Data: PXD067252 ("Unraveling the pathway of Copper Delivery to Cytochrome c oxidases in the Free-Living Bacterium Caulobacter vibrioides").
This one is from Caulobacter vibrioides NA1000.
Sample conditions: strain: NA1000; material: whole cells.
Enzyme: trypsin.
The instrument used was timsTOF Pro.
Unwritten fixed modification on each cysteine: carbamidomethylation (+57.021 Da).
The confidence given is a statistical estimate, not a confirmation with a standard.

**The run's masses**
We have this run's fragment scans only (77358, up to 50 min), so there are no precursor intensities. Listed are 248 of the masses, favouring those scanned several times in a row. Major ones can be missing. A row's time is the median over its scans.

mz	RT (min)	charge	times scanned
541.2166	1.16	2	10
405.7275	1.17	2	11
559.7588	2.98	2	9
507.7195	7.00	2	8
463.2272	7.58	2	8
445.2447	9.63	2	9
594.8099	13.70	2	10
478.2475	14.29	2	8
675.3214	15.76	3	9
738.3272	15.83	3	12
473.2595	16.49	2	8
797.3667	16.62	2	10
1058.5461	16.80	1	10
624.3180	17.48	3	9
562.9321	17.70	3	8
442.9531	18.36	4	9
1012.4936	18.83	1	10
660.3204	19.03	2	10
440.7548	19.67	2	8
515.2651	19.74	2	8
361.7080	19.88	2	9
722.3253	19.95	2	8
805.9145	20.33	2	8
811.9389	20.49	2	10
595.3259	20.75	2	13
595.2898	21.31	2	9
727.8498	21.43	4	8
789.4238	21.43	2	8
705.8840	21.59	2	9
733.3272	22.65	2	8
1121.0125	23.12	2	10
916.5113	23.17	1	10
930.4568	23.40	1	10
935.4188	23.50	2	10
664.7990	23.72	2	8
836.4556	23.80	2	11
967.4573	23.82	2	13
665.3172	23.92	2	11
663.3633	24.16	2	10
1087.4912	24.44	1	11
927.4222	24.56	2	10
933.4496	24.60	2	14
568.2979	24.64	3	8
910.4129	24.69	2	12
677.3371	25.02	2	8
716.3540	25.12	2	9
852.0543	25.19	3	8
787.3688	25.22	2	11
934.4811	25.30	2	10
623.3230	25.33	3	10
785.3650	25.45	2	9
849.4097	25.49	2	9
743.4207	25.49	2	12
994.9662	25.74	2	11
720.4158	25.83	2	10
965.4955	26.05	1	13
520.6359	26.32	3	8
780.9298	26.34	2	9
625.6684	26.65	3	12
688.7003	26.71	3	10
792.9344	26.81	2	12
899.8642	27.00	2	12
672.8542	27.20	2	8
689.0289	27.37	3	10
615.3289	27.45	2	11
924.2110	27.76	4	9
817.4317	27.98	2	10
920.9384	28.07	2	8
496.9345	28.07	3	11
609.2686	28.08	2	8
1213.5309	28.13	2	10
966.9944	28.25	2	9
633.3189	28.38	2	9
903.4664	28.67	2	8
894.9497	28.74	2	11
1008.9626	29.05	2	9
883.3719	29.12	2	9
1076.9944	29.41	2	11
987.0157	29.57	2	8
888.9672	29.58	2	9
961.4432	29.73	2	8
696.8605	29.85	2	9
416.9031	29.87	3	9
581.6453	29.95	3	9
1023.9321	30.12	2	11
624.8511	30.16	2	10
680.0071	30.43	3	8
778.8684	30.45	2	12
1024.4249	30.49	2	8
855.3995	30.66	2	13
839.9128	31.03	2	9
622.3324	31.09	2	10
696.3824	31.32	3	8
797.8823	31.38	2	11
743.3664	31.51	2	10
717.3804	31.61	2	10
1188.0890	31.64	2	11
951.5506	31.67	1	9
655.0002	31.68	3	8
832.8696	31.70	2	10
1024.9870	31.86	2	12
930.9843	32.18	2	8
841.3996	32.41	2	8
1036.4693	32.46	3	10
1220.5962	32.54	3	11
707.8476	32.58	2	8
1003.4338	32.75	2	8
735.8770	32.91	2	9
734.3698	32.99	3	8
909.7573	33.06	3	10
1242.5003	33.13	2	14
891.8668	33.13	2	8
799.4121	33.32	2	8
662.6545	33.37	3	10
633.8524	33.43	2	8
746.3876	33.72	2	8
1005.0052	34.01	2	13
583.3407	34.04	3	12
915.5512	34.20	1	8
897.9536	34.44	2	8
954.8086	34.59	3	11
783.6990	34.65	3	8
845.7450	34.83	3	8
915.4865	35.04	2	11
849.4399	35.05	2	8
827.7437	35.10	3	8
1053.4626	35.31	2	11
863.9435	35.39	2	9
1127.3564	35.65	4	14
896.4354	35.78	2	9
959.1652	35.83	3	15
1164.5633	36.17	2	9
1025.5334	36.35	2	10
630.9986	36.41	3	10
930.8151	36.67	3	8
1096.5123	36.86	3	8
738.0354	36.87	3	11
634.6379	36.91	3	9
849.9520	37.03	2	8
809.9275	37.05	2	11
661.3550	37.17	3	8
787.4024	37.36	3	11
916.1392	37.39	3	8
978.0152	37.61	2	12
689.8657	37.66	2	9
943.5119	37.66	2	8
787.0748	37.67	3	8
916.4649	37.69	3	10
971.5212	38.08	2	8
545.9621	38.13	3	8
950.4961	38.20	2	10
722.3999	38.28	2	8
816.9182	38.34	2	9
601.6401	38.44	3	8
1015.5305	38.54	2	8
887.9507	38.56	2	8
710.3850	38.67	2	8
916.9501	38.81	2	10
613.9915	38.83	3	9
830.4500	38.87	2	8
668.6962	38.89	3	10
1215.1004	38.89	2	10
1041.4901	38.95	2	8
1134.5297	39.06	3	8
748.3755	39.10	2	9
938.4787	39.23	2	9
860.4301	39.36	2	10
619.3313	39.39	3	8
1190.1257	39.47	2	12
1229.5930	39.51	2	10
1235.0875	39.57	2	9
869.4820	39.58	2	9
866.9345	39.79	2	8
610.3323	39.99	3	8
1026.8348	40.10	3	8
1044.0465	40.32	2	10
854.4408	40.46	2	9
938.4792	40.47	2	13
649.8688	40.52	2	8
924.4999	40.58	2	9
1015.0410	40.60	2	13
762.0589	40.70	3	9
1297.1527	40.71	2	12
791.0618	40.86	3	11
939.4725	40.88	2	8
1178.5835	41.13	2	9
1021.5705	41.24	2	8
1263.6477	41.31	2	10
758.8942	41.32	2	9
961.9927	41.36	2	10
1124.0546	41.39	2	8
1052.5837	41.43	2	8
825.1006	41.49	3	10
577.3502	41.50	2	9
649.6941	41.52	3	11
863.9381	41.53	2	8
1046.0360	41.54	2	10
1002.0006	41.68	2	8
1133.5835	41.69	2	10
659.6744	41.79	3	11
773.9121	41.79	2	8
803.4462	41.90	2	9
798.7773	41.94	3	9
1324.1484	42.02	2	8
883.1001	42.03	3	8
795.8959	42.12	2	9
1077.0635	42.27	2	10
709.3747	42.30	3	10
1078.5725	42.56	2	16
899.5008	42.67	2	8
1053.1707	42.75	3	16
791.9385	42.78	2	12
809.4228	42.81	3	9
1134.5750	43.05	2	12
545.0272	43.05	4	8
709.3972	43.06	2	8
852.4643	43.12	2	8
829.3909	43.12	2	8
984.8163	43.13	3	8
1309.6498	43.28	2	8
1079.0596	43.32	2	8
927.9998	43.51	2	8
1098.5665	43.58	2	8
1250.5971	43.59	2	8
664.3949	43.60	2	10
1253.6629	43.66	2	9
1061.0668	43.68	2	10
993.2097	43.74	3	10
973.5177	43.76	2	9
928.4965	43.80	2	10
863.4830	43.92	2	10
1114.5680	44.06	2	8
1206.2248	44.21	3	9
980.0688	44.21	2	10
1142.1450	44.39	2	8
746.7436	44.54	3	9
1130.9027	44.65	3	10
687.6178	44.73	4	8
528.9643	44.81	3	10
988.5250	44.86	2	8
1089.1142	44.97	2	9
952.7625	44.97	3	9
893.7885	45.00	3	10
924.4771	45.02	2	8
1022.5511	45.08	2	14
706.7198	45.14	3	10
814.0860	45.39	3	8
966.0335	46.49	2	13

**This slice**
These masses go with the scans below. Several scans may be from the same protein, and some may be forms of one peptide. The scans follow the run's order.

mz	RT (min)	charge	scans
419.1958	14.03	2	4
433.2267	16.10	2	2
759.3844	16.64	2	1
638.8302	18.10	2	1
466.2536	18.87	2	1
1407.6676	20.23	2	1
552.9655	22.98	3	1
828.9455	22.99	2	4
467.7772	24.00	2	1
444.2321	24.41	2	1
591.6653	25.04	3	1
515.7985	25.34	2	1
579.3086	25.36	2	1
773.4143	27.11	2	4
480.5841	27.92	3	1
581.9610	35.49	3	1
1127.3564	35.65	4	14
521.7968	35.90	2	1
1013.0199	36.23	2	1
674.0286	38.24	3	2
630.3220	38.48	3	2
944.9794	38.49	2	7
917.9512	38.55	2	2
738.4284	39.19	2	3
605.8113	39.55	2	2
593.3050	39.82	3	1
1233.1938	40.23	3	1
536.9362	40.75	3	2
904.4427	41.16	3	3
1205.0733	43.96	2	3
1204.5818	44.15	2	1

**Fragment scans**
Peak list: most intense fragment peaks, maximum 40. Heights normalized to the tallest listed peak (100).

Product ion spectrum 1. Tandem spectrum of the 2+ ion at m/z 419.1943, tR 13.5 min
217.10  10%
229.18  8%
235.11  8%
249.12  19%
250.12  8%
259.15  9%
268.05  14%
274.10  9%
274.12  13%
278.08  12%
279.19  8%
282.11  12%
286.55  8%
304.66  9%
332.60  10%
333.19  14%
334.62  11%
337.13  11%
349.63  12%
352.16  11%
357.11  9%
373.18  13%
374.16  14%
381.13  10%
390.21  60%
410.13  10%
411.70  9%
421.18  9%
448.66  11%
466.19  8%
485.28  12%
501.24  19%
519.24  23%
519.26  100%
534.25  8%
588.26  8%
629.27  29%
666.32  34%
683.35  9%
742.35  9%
Ranked matches:
* GNFEGASR	very high
Peak labels: y3 (333.19); y4 (390.21); y5 (519.26); y6 (666.32); y4-NH3 (373.18); y5-H2O (501.24)

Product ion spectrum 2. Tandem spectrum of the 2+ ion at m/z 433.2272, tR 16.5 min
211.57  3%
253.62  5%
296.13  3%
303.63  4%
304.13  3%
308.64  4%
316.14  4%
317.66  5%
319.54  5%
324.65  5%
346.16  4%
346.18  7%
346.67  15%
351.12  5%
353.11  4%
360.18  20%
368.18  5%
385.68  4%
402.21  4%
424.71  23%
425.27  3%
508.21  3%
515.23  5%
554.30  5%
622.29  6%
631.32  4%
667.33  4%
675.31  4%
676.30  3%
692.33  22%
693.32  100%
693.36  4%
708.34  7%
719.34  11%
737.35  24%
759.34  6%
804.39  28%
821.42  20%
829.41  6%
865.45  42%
Ranked matches: no confident match

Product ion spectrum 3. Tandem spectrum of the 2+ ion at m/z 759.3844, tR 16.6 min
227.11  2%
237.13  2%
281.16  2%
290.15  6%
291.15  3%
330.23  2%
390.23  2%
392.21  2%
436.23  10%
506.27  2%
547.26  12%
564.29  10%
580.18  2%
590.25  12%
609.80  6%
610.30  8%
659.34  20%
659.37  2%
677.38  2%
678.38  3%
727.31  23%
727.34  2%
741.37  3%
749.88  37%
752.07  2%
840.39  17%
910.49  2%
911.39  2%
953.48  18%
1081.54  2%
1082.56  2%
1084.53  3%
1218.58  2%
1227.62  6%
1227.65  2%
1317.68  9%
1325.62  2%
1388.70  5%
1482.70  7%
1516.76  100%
Ranked matches:
* QAVHQILHGQDDR isolated at M+1	high
Peak labels: y2 (290.15); y5 (590.25); y6 (727.31); y7 (840.39); y8 (953.48); y9 (1081.54); y10 (1218.58); y10 2+ (609.80); y11 2+ (659.34); y12 (1388.70); b4 (436.23); b5 (564.29); b6 (677.38); b11 (1227.62); b3-H2O (281.16); b5-NH3 (547.26); b6-H2O (659.37); b8-NH3 (910.49); b12-NH3 (1325.62); p-H2O 2+ (749.88); p (1516.76); int VH (237.13); y10 2+ M+1 (610.30)

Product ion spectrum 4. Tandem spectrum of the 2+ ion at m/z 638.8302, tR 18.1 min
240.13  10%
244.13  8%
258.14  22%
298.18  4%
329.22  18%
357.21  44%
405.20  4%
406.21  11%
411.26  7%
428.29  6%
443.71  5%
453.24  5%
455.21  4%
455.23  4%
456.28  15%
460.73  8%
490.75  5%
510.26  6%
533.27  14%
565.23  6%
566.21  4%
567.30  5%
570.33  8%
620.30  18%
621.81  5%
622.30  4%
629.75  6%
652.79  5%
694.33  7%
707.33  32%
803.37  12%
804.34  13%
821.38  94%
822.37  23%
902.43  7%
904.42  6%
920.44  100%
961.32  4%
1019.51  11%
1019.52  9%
Ranked matches:
* GSLVVNSSQGGGSK	very high
Peak labels: y6 (533.27); y7 (620.30); y8 (707.33); y9 (821.38); y10 (920.44); y10 2+ (460.73); y11 (1019.51); y11 2+ (510.26); b3 (258.14); b4 (357.21); b5 (456.28); b6 (570.33); y9-H2O (803.37); y9-NH3 (804.34); y10-H2O (902.43); b3-H2O (240.13); a4 (329.22); a5 (428.29)

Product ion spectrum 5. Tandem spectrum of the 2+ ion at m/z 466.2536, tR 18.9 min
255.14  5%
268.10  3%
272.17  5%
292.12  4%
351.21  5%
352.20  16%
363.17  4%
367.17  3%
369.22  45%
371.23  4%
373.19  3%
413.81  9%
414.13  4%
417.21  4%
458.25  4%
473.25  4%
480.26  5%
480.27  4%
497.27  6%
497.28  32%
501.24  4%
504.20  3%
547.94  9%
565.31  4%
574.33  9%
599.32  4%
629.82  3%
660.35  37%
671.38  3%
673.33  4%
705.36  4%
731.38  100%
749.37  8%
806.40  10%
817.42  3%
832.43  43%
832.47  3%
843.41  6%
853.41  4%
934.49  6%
Ranked matches:
* VTAYQPPR	very high
Peak labels: y2 (272.17); y3 (369.22); y4 (497.28); y6 (731.38); y7 (832.43); y2-NH3 (255.14); y3-H2O (351.21); y3-NH3 (352.20); y4-NH3 (480.26); b4-H2O (417.21); int AYQ (363.17)

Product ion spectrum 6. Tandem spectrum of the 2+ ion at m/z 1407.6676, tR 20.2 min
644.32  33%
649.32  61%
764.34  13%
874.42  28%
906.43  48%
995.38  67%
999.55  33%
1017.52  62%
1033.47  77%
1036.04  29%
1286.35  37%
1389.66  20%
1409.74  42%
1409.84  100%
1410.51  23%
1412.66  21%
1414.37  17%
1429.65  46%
Ranked matches: unassigned

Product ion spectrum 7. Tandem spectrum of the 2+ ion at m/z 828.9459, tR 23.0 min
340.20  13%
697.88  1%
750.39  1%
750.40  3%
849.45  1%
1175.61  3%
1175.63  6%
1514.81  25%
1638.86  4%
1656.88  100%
Ranked matches:
* AAPGGKPTQVAFSQAAR	high
Peak labels: y7 (750.39); y8 (849.45); y11 (1175.61); y15 (1514.81); p (1656.88)

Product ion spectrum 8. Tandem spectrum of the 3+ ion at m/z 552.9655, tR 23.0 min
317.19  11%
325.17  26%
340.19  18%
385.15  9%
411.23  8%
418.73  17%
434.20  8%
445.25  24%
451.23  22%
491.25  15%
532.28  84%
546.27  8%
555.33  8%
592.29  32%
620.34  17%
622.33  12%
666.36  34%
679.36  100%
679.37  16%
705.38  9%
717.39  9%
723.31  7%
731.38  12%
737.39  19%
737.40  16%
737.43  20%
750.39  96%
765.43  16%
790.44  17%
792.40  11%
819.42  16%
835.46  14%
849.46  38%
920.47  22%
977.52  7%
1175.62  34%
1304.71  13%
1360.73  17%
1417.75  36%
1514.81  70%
The same neutral mass as scan 7, at another charge and at about the same time. The peaks in common include that scan's y7, y8, y11 and y15.
Ranked matches:
* AAPGGKPTQVAFSQAAR	very high
Peak labels: y3 (317.19); y4 (445.25); y5 (532.28); y6 (679.36); y7 (750.39); y8 (849.46); y9 (977.52); y11 (1175.62); y13 (1360.73); y14 (1417.75); y15 (1514.81)
Another precursor seems to contribute: WTNLTNTEK, 2+, precursor 553.78. Ions: y4 (491.25); y5 (592.29); y6 (705.38); y7 (819.42); y8 (920.47)

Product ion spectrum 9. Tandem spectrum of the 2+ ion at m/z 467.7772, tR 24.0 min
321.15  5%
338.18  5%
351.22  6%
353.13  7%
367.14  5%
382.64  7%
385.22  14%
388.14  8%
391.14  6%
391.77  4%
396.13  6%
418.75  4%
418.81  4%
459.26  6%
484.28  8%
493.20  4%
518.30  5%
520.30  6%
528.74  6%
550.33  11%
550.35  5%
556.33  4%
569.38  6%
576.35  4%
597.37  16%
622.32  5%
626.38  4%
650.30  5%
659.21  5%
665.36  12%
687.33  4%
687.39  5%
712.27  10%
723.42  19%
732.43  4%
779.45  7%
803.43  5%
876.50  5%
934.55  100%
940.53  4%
Ranked matches:
* RIDVIYR	high
Peak labels: y2 (338.18); y4 (550.33); y5 (665.36); b3 (385.22); b4 (484.28); b5 (597.37); y2-NH3 (321.15); a5 (569.38); p-NH3 2+ (459.26); p (934.55)

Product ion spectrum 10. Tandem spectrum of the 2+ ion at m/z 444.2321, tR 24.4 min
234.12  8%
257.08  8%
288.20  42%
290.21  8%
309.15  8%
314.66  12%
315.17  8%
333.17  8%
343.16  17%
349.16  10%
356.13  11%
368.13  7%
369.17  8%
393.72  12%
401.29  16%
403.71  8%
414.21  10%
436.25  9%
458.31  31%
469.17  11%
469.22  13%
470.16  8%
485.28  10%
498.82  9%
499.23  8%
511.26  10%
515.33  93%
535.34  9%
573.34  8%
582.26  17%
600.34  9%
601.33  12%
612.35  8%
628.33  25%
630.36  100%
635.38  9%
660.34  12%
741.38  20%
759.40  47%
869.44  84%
Ranked matches: no peptide assigned

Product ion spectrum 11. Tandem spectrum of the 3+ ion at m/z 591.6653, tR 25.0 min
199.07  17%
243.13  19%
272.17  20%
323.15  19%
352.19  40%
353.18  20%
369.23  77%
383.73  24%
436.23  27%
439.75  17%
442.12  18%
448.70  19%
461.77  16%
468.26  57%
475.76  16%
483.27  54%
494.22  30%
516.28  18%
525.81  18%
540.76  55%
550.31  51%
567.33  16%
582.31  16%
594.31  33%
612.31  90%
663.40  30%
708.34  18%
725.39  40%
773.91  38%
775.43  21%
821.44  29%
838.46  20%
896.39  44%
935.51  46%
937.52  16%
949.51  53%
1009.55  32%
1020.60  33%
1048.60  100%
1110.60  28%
Ranked matches:
* VKGGAHITGGGLIENPPR	very high
Peak labels: y2 (272.17); y3 (369.23); y4 (483.27); y5 (612.31); y6 (725.39); y7 (838.46); y10 (1009.55); y11 (1110.60); b6 (550.31); b7 (663.40); b10 2+ (439.75); b11 (935.51); b11 2+ (468.26); b12 (1048.60); y3-NH3 (352.19); y5-H2O (594.31); y7-NH3 (821.44); b12-NH3 2+ (516.28); int IE (243.13); int GGAH (323.15)

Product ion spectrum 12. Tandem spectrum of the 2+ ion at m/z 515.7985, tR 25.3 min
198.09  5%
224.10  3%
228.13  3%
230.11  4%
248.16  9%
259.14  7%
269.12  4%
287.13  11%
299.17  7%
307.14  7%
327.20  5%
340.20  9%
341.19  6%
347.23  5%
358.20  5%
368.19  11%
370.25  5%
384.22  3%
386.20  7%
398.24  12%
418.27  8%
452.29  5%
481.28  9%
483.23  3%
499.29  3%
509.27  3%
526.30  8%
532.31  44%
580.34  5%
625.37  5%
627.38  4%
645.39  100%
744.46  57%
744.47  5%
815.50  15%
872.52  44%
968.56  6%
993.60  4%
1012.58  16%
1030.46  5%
Ranked matches:
* GTGAVINAVTK	very high
Peak labels: y2 (248.16); y3 (347.23); y4 (418.27); y5 (532.31); y6 (645.39); y7 (744.46); y8 (815.50); y9 (872.52); b4 (287.13); b5 (386.20); b6 (499.29); y6-H2O (627.38); b3-H2O (198.09); b4-H2O (269.12); b5-H2O (368.19); b6-H2O (481.28); a4 (259.14); int IN (228.13); int TGA (230.11); int INA (299.17); int AVIN (398.24)

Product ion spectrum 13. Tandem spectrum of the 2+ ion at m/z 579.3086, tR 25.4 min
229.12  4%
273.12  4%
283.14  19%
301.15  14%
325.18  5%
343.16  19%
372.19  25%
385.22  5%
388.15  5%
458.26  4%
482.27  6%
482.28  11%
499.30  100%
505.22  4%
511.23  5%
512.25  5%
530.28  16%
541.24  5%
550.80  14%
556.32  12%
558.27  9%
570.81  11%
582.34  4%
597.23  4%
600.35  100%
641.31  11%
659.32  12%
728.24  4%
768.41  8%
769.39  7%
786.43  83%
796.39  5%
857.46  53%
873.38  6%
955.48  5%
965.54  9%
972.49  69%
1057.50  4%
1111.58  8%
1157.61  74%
Ranked matches:
* GKDAWTPLNR	very high
Peak labels: y4 (499.30); y5 (600.35); y6 (786.43); y7 (857.46); y8 (972.49); y9 2+ (550.80); b3 (301.15); b4 (372.19); b5 (558.27); b6 (659.32); y3-NH3 (385.22); y4-NH3 (482.27); y5-H2O (582.34); y6-H2O (768.41); b3-H2O (283.14); b5-NH3 (541.24); b6-H2O (641.31); p (1157.61); int PLN (325.18)

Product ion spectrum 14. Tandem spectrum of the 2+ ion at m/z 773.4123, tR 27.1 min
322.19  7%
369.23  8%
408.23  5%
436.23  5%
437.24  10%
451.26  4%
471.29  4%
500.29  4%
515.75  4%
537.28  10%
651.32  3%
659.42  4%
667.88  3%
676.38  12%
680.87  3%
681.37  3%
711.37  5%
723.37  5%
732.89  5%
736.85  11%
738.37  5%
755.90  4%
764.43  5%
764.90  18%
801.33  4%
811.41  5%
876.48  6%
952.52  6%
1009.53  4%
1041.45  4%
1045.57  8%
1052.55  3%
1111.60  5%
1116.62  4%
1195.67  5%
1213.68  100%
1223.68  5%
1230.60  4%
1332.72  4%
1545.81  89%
Ranked matches:
* GGAHITGGGLIENPPR	high
Peak labels: y3 (369.23); y9 (952.52); y12 (1223.68); y13 2+ (680.87); b5 (436.23); b6 (537.28); b8 (651.32); p-NH3 2+ (764.90); p (1545.81); y13 2+ M+1 (681.37)

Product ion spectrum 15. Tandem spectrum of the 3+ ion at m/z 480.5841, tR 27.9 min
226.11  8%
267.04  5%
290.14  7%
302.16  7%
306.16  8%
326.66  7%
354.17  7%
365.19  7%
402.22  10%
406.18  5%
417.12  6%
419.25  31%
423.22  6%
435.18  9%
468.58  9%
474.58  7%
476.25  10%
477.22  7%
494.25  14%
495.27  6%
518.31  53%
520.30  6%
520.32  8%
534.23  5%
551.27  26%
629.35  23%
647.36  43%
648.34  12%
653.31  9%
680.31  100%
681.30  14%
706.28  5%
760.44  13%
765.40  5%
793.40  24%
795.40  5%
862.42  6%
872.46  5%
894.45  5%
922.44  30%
Ranked matches:
* ERHAGELEVIMR	very high
Peak labels: y2 (306.16); y3 (419.25); y4 (518.31); y5 (647.36); y6 (760.44); b4 (494.25); b5 (551.27); b6 (680.31); b7 (793.40); b8 (922.44); y3-NH3 (402.22); y7-NH3 (872.46); b3-NH3 (406.18); b4-NH3 (477.22); a7 (765.40); a8 (894.45); p-H2O 3+ (474.58)

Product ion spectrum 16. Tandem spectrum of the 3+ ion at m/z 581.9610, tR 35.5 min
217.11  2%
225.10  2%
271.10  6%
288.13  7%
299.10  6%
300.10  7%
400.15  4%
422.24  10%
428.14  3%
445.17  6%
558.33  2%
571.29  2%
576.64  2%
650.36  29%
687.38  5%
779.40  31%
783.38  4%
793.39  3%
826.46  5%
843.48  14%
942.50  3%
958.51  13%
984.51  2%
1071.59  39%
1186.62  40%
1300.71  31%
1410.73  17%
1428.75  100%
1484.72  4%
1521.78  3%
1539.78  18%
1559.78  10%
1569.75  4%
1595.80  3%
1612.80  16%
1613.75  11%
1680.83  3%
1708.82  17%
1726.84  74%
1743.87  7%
Ranked matches:
* WEELDLDRENGVIR	very high
Peak labels: y5 (558.33); y6 (687.38); y7 (843.48); y7 2+ (422.24); y8 (958.51); y9 (1071.59); y10 (1186.62); y11 2+ (650.36); y12 (1428.75); y13 2+ (779.40); b3 (445.17); b13 (1569.75); y7-NH3 (826.46); y12-H2O (1410.73); y13-H2O (1539.78); a2 (288.13); p (1743.87)

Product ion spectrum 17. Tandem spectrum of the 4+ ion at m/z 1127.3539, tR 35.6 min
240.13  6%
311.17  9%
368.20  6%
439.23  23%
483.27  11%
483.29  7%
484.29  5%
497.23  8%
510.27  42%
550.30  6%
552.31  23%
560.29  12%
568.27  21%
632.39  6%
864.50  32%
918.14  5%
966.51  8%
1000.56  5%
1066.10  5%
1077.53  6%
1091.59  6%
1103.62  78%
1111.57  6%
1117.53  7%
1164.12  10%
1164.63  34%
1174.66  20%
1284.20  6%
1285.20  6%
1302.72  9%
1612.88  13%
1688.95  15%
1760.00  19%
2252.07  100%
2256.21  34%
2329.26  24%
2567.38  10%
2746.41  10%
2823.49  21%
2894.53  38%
Ranked matches: unknown

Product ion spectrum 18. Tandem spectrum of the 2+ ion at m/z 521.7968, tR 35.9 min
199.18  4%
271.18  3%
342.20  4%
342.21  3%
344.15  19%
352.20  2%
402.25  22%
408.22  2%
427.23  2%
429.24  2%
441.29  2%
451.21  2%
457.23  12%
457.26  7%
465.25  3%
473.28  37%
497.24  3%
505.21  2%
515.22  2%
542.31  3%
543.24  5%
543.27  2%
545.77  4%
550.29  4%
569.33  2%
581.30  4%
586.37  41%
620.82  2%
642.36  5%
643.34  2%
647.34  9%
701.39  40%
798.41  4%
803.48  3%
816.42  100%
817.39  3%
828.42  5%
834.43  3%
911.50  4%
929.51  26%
Ranked matches:
* LLDDLAGAVR	very high
Peak labels: y4 (402.25); y5 (473.28); y6 (586.37); y7 (701.39); y8 (816.42); y9 (929.51); y9 2+ (465.25); b3 (342.20); b4 (457.23); y6-NH3 (569.33); y8-H2O (798.41); y9-H2O (911.50); int LDD (344.15)

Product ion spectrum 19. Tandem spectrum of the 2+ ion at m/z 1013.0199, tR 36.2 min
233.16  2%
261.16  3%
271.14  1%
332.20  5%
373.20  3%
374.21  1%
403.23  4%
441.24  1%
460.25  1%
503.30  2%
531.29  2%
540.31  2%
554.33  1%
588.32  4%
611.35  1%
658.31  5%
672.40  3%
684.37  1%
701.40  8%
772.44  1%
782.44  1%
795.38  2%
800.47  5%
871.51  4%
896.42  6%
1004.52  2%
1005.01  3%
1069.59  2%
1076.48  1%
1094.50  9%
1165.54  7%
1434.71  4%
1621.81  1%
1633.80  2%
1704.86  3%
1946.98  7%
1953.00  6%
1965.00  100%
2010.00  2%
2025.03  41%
Ranked matches: unassigned

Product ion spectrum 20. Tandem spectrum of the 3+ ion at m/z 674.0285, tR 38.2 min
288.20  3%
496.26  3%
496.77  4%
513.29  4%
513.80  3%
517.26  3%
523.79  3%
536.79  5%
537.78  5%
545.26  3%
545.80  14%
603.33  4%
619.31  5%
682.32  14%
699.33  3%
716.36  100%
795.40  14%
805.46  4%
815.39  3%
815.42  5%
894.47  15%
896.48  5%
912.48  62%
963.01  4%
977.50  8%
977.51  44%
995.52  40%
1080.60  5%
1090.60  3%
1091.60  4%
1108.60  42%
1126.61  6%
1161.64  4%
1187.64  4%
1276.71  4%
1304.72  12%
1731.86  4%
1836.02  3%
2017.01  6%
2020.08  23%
Ranked matches:
* PSTSTAHLVTLPVPTDDLR	very high
Peak labels: y2 (288.20); y5 (619.31); y6 (716.36); y7 (815.42); y8 (912.48); y9 2+ (513.29); y10 (1126.61); b6 (545.26); b7 (682.32); b8 (795.40); b9 (894.47); b10 (995.52); b11 (1108.60); b12 2+ (603.33); b13 (1304.72); y6-NH3 (699.33); b10-H2O (977.50); b11-H2O (1090.60); b11-H2O 2+ (545.80); b12-H2O (1187.64); a11 (1080.60); p (2020.08)

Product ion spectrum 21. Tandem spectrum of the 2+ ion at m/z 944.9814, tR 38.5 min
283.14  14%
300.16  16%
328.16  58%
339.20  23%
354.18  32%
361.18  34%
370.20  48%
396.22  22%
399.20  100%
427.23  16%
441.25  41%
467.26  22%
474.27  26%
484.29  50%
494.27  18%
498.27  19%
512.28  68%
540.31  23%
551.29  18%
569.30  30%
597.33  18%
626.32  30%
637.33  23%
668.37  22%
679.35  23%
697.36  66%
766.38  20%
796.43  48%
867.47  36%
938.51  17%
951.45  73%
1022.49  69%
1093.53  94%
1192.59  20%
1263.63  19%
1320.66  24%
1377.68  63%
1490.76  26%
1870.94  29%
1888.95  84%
Ranked matches:
* AGAAGALGGAVAAGQEYIEGR	very high
Peak labels: y3 (361.18); y4 (474.27); y5 (637.33); y6 (766.38); y8 (951.45); y9 (1022.49); y10 (1093.53); y11 (1192.59); y12 (1263.63); y13 (1320.66); y14 (1377.68); y15 (1490.76); b5 (328.16); b6 (399.20); b7 (512.28); b8 (569.30); b9 (626.32); b10 (697.36); b11 (796.43); b12 (867.47); b13 (938.51); b7-H2O (494.27); b8-H2O (551.29); b10-H2O (679.35); a5 (300.16); a7 (484.29); p (1888.95)

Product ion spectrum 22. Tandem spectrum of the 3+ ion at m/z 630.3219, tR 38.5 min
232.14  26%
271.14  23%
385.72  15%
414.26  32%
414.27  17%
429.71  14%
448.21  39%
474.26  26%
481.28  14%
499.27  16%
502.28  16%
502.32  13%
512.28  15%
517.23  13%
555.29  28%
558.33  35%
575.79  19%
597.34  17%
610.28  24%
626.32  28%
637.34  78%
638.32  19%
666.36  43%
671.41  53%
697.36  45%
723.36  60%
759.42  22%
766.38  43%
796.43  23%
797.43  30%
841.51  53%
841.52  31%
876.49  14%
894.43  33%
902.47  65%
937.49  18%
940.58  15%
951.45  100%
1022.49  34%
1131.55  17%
Same neutral mass as scan 21, in a different charge state and at about the same time. The peaks in common include that scan's b9, b10, b11, y4, y5, y6, y8 and y9.
Ranked matches:
* AGAAGALGGAVAAGQEYIEGR	very high
Peak labels: y2 (232.14); y4 (474.26); y5 (637.34); y6 (766.38); y7 (894.43); y8 (951.45); y9 (1022.49); b4 (271.14); b7 (512.28); b9 (626.32); b10 (697.36); b11 (796.43)

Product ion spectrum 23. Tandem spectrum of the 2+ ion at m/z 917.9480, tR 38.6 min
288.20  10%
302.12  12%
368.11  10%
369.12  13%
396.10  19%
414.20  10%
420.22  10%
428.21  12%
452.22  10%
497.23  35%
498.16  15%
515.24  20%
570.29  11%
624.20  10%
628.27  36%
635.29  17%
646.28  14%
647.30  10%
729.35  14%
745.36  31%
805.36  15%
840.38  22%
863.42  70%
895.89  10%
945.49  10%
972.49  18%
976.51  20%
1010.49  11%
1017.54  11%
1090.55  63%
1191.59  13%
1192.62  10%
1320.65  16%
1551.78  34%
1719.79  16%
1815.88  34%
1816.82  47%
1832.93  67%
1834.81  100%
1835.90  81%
Ranked matches:
* NADLTMVNLSGADLSSAR	high
Peak labels: y4 (420.22); y9 (863.42); y10 (976.51); y11 (1090.55); y13 (1320.65); b4 (414.20); b5 (515.24); b6 (646.28); b7 (745.36); b9 (972.49); b5-H2O (497.23); b6-H2O (628.27)

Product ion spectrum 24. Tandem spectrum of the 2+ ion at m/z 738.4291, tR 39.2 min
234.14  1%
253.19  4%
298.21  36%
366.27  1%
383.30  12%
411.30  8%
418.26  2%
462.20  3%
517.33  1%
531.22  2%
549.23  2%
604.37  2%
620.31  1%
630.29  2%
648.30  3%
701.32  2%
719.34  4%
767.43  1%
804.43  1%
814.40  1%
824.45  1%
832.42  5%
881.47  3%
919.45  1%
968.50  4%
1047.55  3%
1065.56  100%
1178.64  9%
Ranked matches:
* IALIPSGGYSVAISK	very high
Peak labels: y2 (234.14); y4 (418.26); y5 (517.33); y6 (604.37); y7 (767.43); y8 (824.45); y9 (881.47); y10 (968.50); y11 (1065.56); y12 (1178.64); b3 (298.21); b4 (411.30); y11-H2O (1047.55); a4 (383.30); int PSGGY (462.20); int PSGGYS (549.23)

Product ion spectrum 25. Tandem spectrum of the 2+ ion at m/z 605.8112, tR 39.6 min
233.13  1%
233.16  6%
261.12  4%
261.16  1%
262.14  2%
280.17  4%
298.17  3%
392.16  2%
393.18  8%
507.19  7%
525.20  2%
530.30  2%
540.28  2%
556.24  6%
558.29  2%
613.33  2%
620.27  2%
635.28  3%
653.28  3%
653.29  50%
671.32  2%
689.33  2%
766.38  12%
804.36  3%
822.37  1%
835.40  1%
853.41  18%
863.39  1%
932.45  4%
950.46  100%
Ranked matches:
* FIPSLPYMDK	very high
Peak labels: y2 (262.14); y3 (393.18); y4 (556.24); y5 (653.29); y6 (766.38); y7 (853.41); y8 (950.46); b2 (261.16); y5-H2O (635.28); y7-H2O (835.40); y8-H2O (932.45); a2 (233.16); int PY-CO (233.13); int PY (261.12); int IPS-H2O (280.17); int IPS (298.17); int PYMD (507.19); int PSLPY (558.29); int PSLPYM (689.33)

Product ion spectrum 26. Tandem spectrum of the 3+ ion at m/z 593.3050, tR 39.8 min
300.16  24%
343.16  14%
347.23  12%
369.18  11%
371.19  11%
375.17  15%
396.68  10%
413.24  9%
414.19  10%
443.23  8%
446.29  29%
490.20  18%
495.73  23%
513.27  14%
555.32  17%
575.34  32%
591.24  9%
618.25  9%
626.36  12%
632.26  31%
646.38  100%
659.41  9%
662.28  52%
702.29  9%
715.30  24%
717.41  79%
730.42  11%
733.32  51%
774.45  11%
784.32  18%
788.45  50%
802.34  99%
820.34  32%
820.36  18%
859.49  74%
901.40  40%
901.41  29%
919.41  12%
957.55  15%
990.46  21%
Ranked matches:
* TPNYDAASVAAAAEVLSK	very high
Peak labels: y3 (347.23); y4 (446.29); y5 (575.34); y6 (646.38); y7 (717.41); y8 (788.45); y9 (859.49); b5 (591.24); b6 (662.28); b7 (733.32); b8 (820.34); b9 (919.41); b10 (990.46); b7-H2O (715.30); b8-H2O (802.34); b9-H2O (901.41); int AAAE (343.16); int AAEV (371.19); int AEVL (413.24); int PNYDAA (632.26)

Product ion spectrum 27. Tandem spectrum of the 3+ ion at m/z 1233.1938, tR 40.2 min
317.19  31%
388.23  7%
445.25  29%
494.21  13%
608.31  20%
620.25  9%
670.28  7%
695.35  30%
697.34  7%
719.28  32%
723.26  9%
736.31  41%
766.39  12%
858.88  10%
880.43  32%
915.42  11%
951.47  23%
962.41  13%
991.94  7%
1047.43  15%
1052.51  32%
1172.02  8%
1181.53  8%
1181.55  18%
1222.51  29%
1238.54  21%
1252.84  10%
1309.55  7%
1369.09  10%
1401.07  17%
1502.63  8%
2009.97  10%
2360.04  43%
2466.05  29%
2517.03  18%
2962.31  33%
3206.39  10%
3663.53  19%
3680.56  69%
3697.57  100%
Ranked matches:
* YGCIGNAPENFDPNDGFLEQDYETANASYGAAAR	high
Peak labels: y3 (317.19); y4 (388.23); y5 (445.25); y6 (608.31); y7 (695.35); y8 (766.39); y9 (880.43); y10 (951.47); y11 (1052.51); y12 (1181.55); y16 2+ (858.88); y17 2+ (915.42); y22 (2360.04); y27 (2962.31); b4 (494.21); b7 (736.31); b9 (962.41); b22 (2517.03); y22-NH3 2+ (1172.02); b7-NH3 (719.28); p (3697.57)

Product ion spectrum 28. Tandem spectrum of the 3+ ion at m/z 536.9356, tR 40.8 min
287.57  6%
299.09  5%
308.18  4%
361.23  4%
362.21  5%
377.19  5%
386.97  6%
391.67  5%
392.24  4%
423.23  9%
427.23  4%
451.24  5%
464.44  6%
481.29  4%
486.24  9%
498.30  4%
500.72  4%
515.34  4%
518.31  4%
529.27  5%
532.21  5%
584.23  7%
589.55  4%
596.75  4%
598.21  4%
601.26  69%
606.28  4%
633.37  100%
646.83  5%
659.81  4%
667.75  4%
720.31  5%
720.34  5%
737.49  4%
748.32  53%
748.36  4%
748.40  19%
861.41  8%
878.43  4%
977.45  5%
Ranked matches:
* RVDDDFIDPLTFR	high
Peak labels: y3 (423.23); y5 (633.37); y6 (748.40); b5 (601.26); b6 (748.32); b7 (861.41); y4-H2O (518.31); y5-H2O 2+ (308.18); b5-NH3 (584.23)

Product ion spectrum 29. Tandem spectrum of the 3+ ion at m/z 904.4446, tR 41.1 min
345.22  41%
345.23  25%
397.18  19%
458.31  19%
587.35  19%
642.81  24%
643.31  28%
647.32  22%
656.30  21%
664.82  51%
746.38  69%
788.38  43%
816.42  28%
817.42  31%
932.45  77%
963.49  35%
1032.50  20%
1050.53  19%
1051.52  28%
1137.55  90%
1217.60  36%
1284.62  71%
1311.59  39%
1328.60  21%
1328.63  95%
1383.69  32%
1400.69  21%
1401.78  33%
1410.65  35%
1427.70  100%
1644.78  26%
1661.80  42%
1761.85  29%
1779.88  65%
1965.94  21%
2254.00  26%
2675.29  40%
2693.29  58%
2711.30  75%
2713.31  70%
Ranked matches:
* KDQFQVADPNGQVFSSFDNEIGLR	very high
Peak labels: y3 (345.22); y4 (458.31); y5 (587.35); y7 (816.42); y8 (963.49); y9 (1050.53); y10 (1137.55); y11 (1284.62); y11 2+ (642.81); y12 (1383.69); y16 (1779.88); y18 (1965.94); b5 (647.32); b6 (746.38); b7 (817.42); b8 (932.45); b12 (1328.63); b12 2+ (664.82); b13 (1427.70); b15 (1661.80); b20 (2254.00); y9-H2O (1032.50); y16-H2O (1761.85); b12-NH3 (1311.59); b12-NH3 2+ (656.30); b13-NH3 (1410.65); b15-NH3 (1644.78); p (2711.30); int PNGQ (397.18); y11 2+ M+1 (643.31)

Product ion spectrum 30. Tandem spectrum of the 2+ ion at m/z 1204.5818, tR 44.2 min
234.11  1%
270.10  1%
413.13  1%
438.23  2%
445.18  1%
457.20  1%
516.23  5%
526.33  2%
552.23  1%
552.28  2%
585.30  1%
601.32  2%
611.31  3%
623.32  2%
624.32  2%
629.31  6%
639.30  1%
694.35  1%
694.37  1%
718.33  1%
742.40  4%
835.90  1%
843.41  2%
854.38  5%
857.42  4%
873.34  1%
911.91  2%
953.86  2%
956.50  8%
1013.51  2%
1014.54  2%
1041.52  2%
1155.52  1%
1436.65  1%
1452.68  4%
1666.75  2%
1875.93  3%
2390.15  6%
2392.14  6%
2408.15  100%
Ranked matches:
* ISEDALLDVGIQNWCAANGYAK	very high
Peak labels: y4 (438.23); y5 (552.28); y6 (623.32); y7 (694.35); y8 (854.38); y13 (1452.68); y15 (1666.75); b4 (445.18); b5 (516.23); b6 (629.31); b7 (742.40); b8 (857.42); b9 (956.50); b10 (1013.51); y13-NH3 2+ (718.33); y17-NH3 (1875.93); b6-H2O (611.31); a6 (601.32); p (2408.15)

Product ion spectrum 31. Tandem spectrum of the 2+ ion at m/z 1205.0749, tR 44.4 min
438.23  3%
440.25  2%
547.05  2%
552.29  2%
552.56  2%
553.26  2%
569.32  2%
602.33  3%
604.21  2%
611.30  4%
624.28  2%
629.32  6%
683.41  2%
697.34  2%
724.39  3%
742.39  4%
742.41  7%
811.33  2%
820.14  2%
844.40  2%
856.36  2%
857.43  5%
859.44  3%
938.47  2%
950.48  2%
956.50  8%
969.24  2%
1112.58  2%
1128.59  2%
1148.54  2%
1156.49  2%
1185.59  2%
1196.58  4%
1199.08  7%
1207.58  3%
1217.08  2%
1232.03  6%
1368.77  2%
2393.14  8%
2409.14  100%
Compared with scan 30, this peptide measures about 0.99 Da heavier. Recurring here: scan 30's b6, b7, b8, b9 and y4. Moved by the same mass: scan 30's y5 to 553.26.
Ranked matches:
* ISEDALLDVGIQNWCAAN[+0.9840]GYAK	moderate
* ISEDALLDVGIQN[+0.9840]WCAANGYAK	very low
* ISEDALLDVGIQ[+0.9840]NWCAANGYAK	very low
The peaks do not settle the modification site.
Peak labels for the leading candidate: y4 (438.23); y5 (553.26); y21 2+ (1148.54); b6 (629.32); b7 (742.39); b8 (857.43); b9 (956.50); b6-H2O (611.30); b7-H2O (724.39); b9-H2O (938.47); p-NH3 2+ (1196.58); p (2409.14)

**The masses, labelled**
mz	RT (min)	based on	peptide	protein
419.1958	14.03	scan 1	GNFEGASR	OAR protein (A0A0H3C6X0)
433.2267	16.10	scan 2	unknown	-
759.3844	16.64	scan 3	QAVHQILHGQDDR isolated at M+1	Phospho-2-dehydro-3-deoxyheptonate aldolase (A0A0H3C6M7)
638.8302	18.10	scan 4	GSLVVNSSQGGGSK	Circularly permuted ATP-grasp type 2 protein (A0A0H3C758)
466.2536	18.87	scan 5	VTAYQPPR	OAR protein (A0A0H3C6X0)
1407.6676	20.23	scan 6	unknown	-
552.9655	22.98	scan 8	AAPGGKPTQVAFSQAAR	ilvD
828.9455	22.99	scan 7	AAPGGKPTQVAFSQAAR	ilvD
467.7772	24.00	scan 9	RIDVIYR	Circularly permuted ATP-grasp type 2 protein (A0A0H3C758)
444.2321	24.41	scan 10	unknown	-
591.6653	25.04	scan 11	VKGGAHITGGGLIENPPR	purM
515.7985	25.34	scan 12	GTGAVINAVTK	OAR protein (A0A0H3C6X0)
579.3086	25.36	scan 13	GKDAWTPLNR	ilvD
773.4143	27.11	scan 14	GGAHITGGGLIENPPR	purM
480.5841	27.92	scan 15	ERHAGELEVIMR	Phospho-2-dehydro-3-deoxyheptonate aldolase (A0A0H3C6M7)
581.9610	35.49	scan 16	WEELDLDRENGVIR	ilvD
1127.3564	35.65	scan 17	unknown	-
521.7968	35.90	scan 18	LLDDLAGAVR	Phospho-2-dehydro-3-deoxyheptonate aldolase (A0A0H3C6M7)
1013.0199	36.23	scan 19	unknown	-
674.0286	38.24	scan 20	PSTSTAHLVTLPVPTDDLR	Phospho-2-dehydro-3-deoxyheptonate aldolase (A0A0H3C6M7)
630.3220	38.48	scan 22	AGAAGALGGAVAAGQEYIEGR	OAR protein (A0A0H3C6X0)
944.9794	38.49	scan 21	AGAAGALGGAVAAGQEYIEGR	OAR protein (A0A0H3C6X0)
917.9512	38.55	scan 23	NADLTMVNLSGADLSSAR	Pentapeptide repeats containing protein (A0A0H3CAS8)
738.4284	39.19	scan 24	IALIPSGGYSVAISK	OAR protein (A0A0H3C6X0)
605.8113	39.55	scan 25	FIPSLPYMDK	OAR protein (A0A0H3C6X0)
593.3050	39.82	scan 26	TPNYDAASVAAAAEVLSK	Phospho-2-dehydro-3-deoxyheptonate aldolase (A0A0H3C6M7)
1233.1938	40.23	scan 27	YGCIGNAPENFDPNDGFLEQDYETANASYGAAAR	OAR protein (A0A0H3C6X0)
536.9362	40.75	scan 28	RVDDDFIDPLTFR	Circularly permuted ATP-grasp type 2 protein (A0A0H3C758)
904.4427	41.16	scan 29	KDQFQVADPNGQVFSSFDNEIGLR	OAR protein (A0A0H3C6X0)
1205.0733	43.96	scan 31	ISEDALLDVGIQNWCAAN[+0.9840]GYAK (site uncertain)	OAR protein (A0A0H3C6X0)
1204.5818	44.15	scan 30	ISEDALLDVGIQNWCAANGYAK	OAR protein (A0A0H3C6X0)

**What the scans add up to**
- Scans 1, 5, 12, 21, 22, 24, 25, 27, 29, 30 and 31: 9 peptides of OAR protein (CCNA_00974, A0A0H3C6X0). These scans cover residues 91-105, 256-266, 519-539, 574-597, 745-766, 854-861, 922-955, 988-997 and 1038-1045 of its 1055 residues.
- Scans 3, 15, 18, 20 and 26: 5 peptides of Phospho-2-dehydro-3-deoxyheptonate aldolase (CCNA_01463, A0A0H3C6M7). These scans cover residues 2-20, 52-64, 92-103, 249-266 and 348-357 of its 369 residues.
- Scans 4, 9 and 28: 3 peptides of Circularly permuted ATP-grasp type 2 protein (CCNA_01674, A0A0H3C758). These scans cover residues 287-306 and 472-485 of its 506 residues.
- Scans 7, 8, 13 and 16: 3 peptides of Dihydroxy-acid dehydratase (ilvD, B8H367). These scans cover residues 380-410 and 576-585 of its 617 residues.
- Scans 11 and 14: 2 peptides of Phosphoribosylformylglycinamidine cyclo-ligase (purM, A0A0H3C924). These scans cover residues 247-264 of its 341 residues.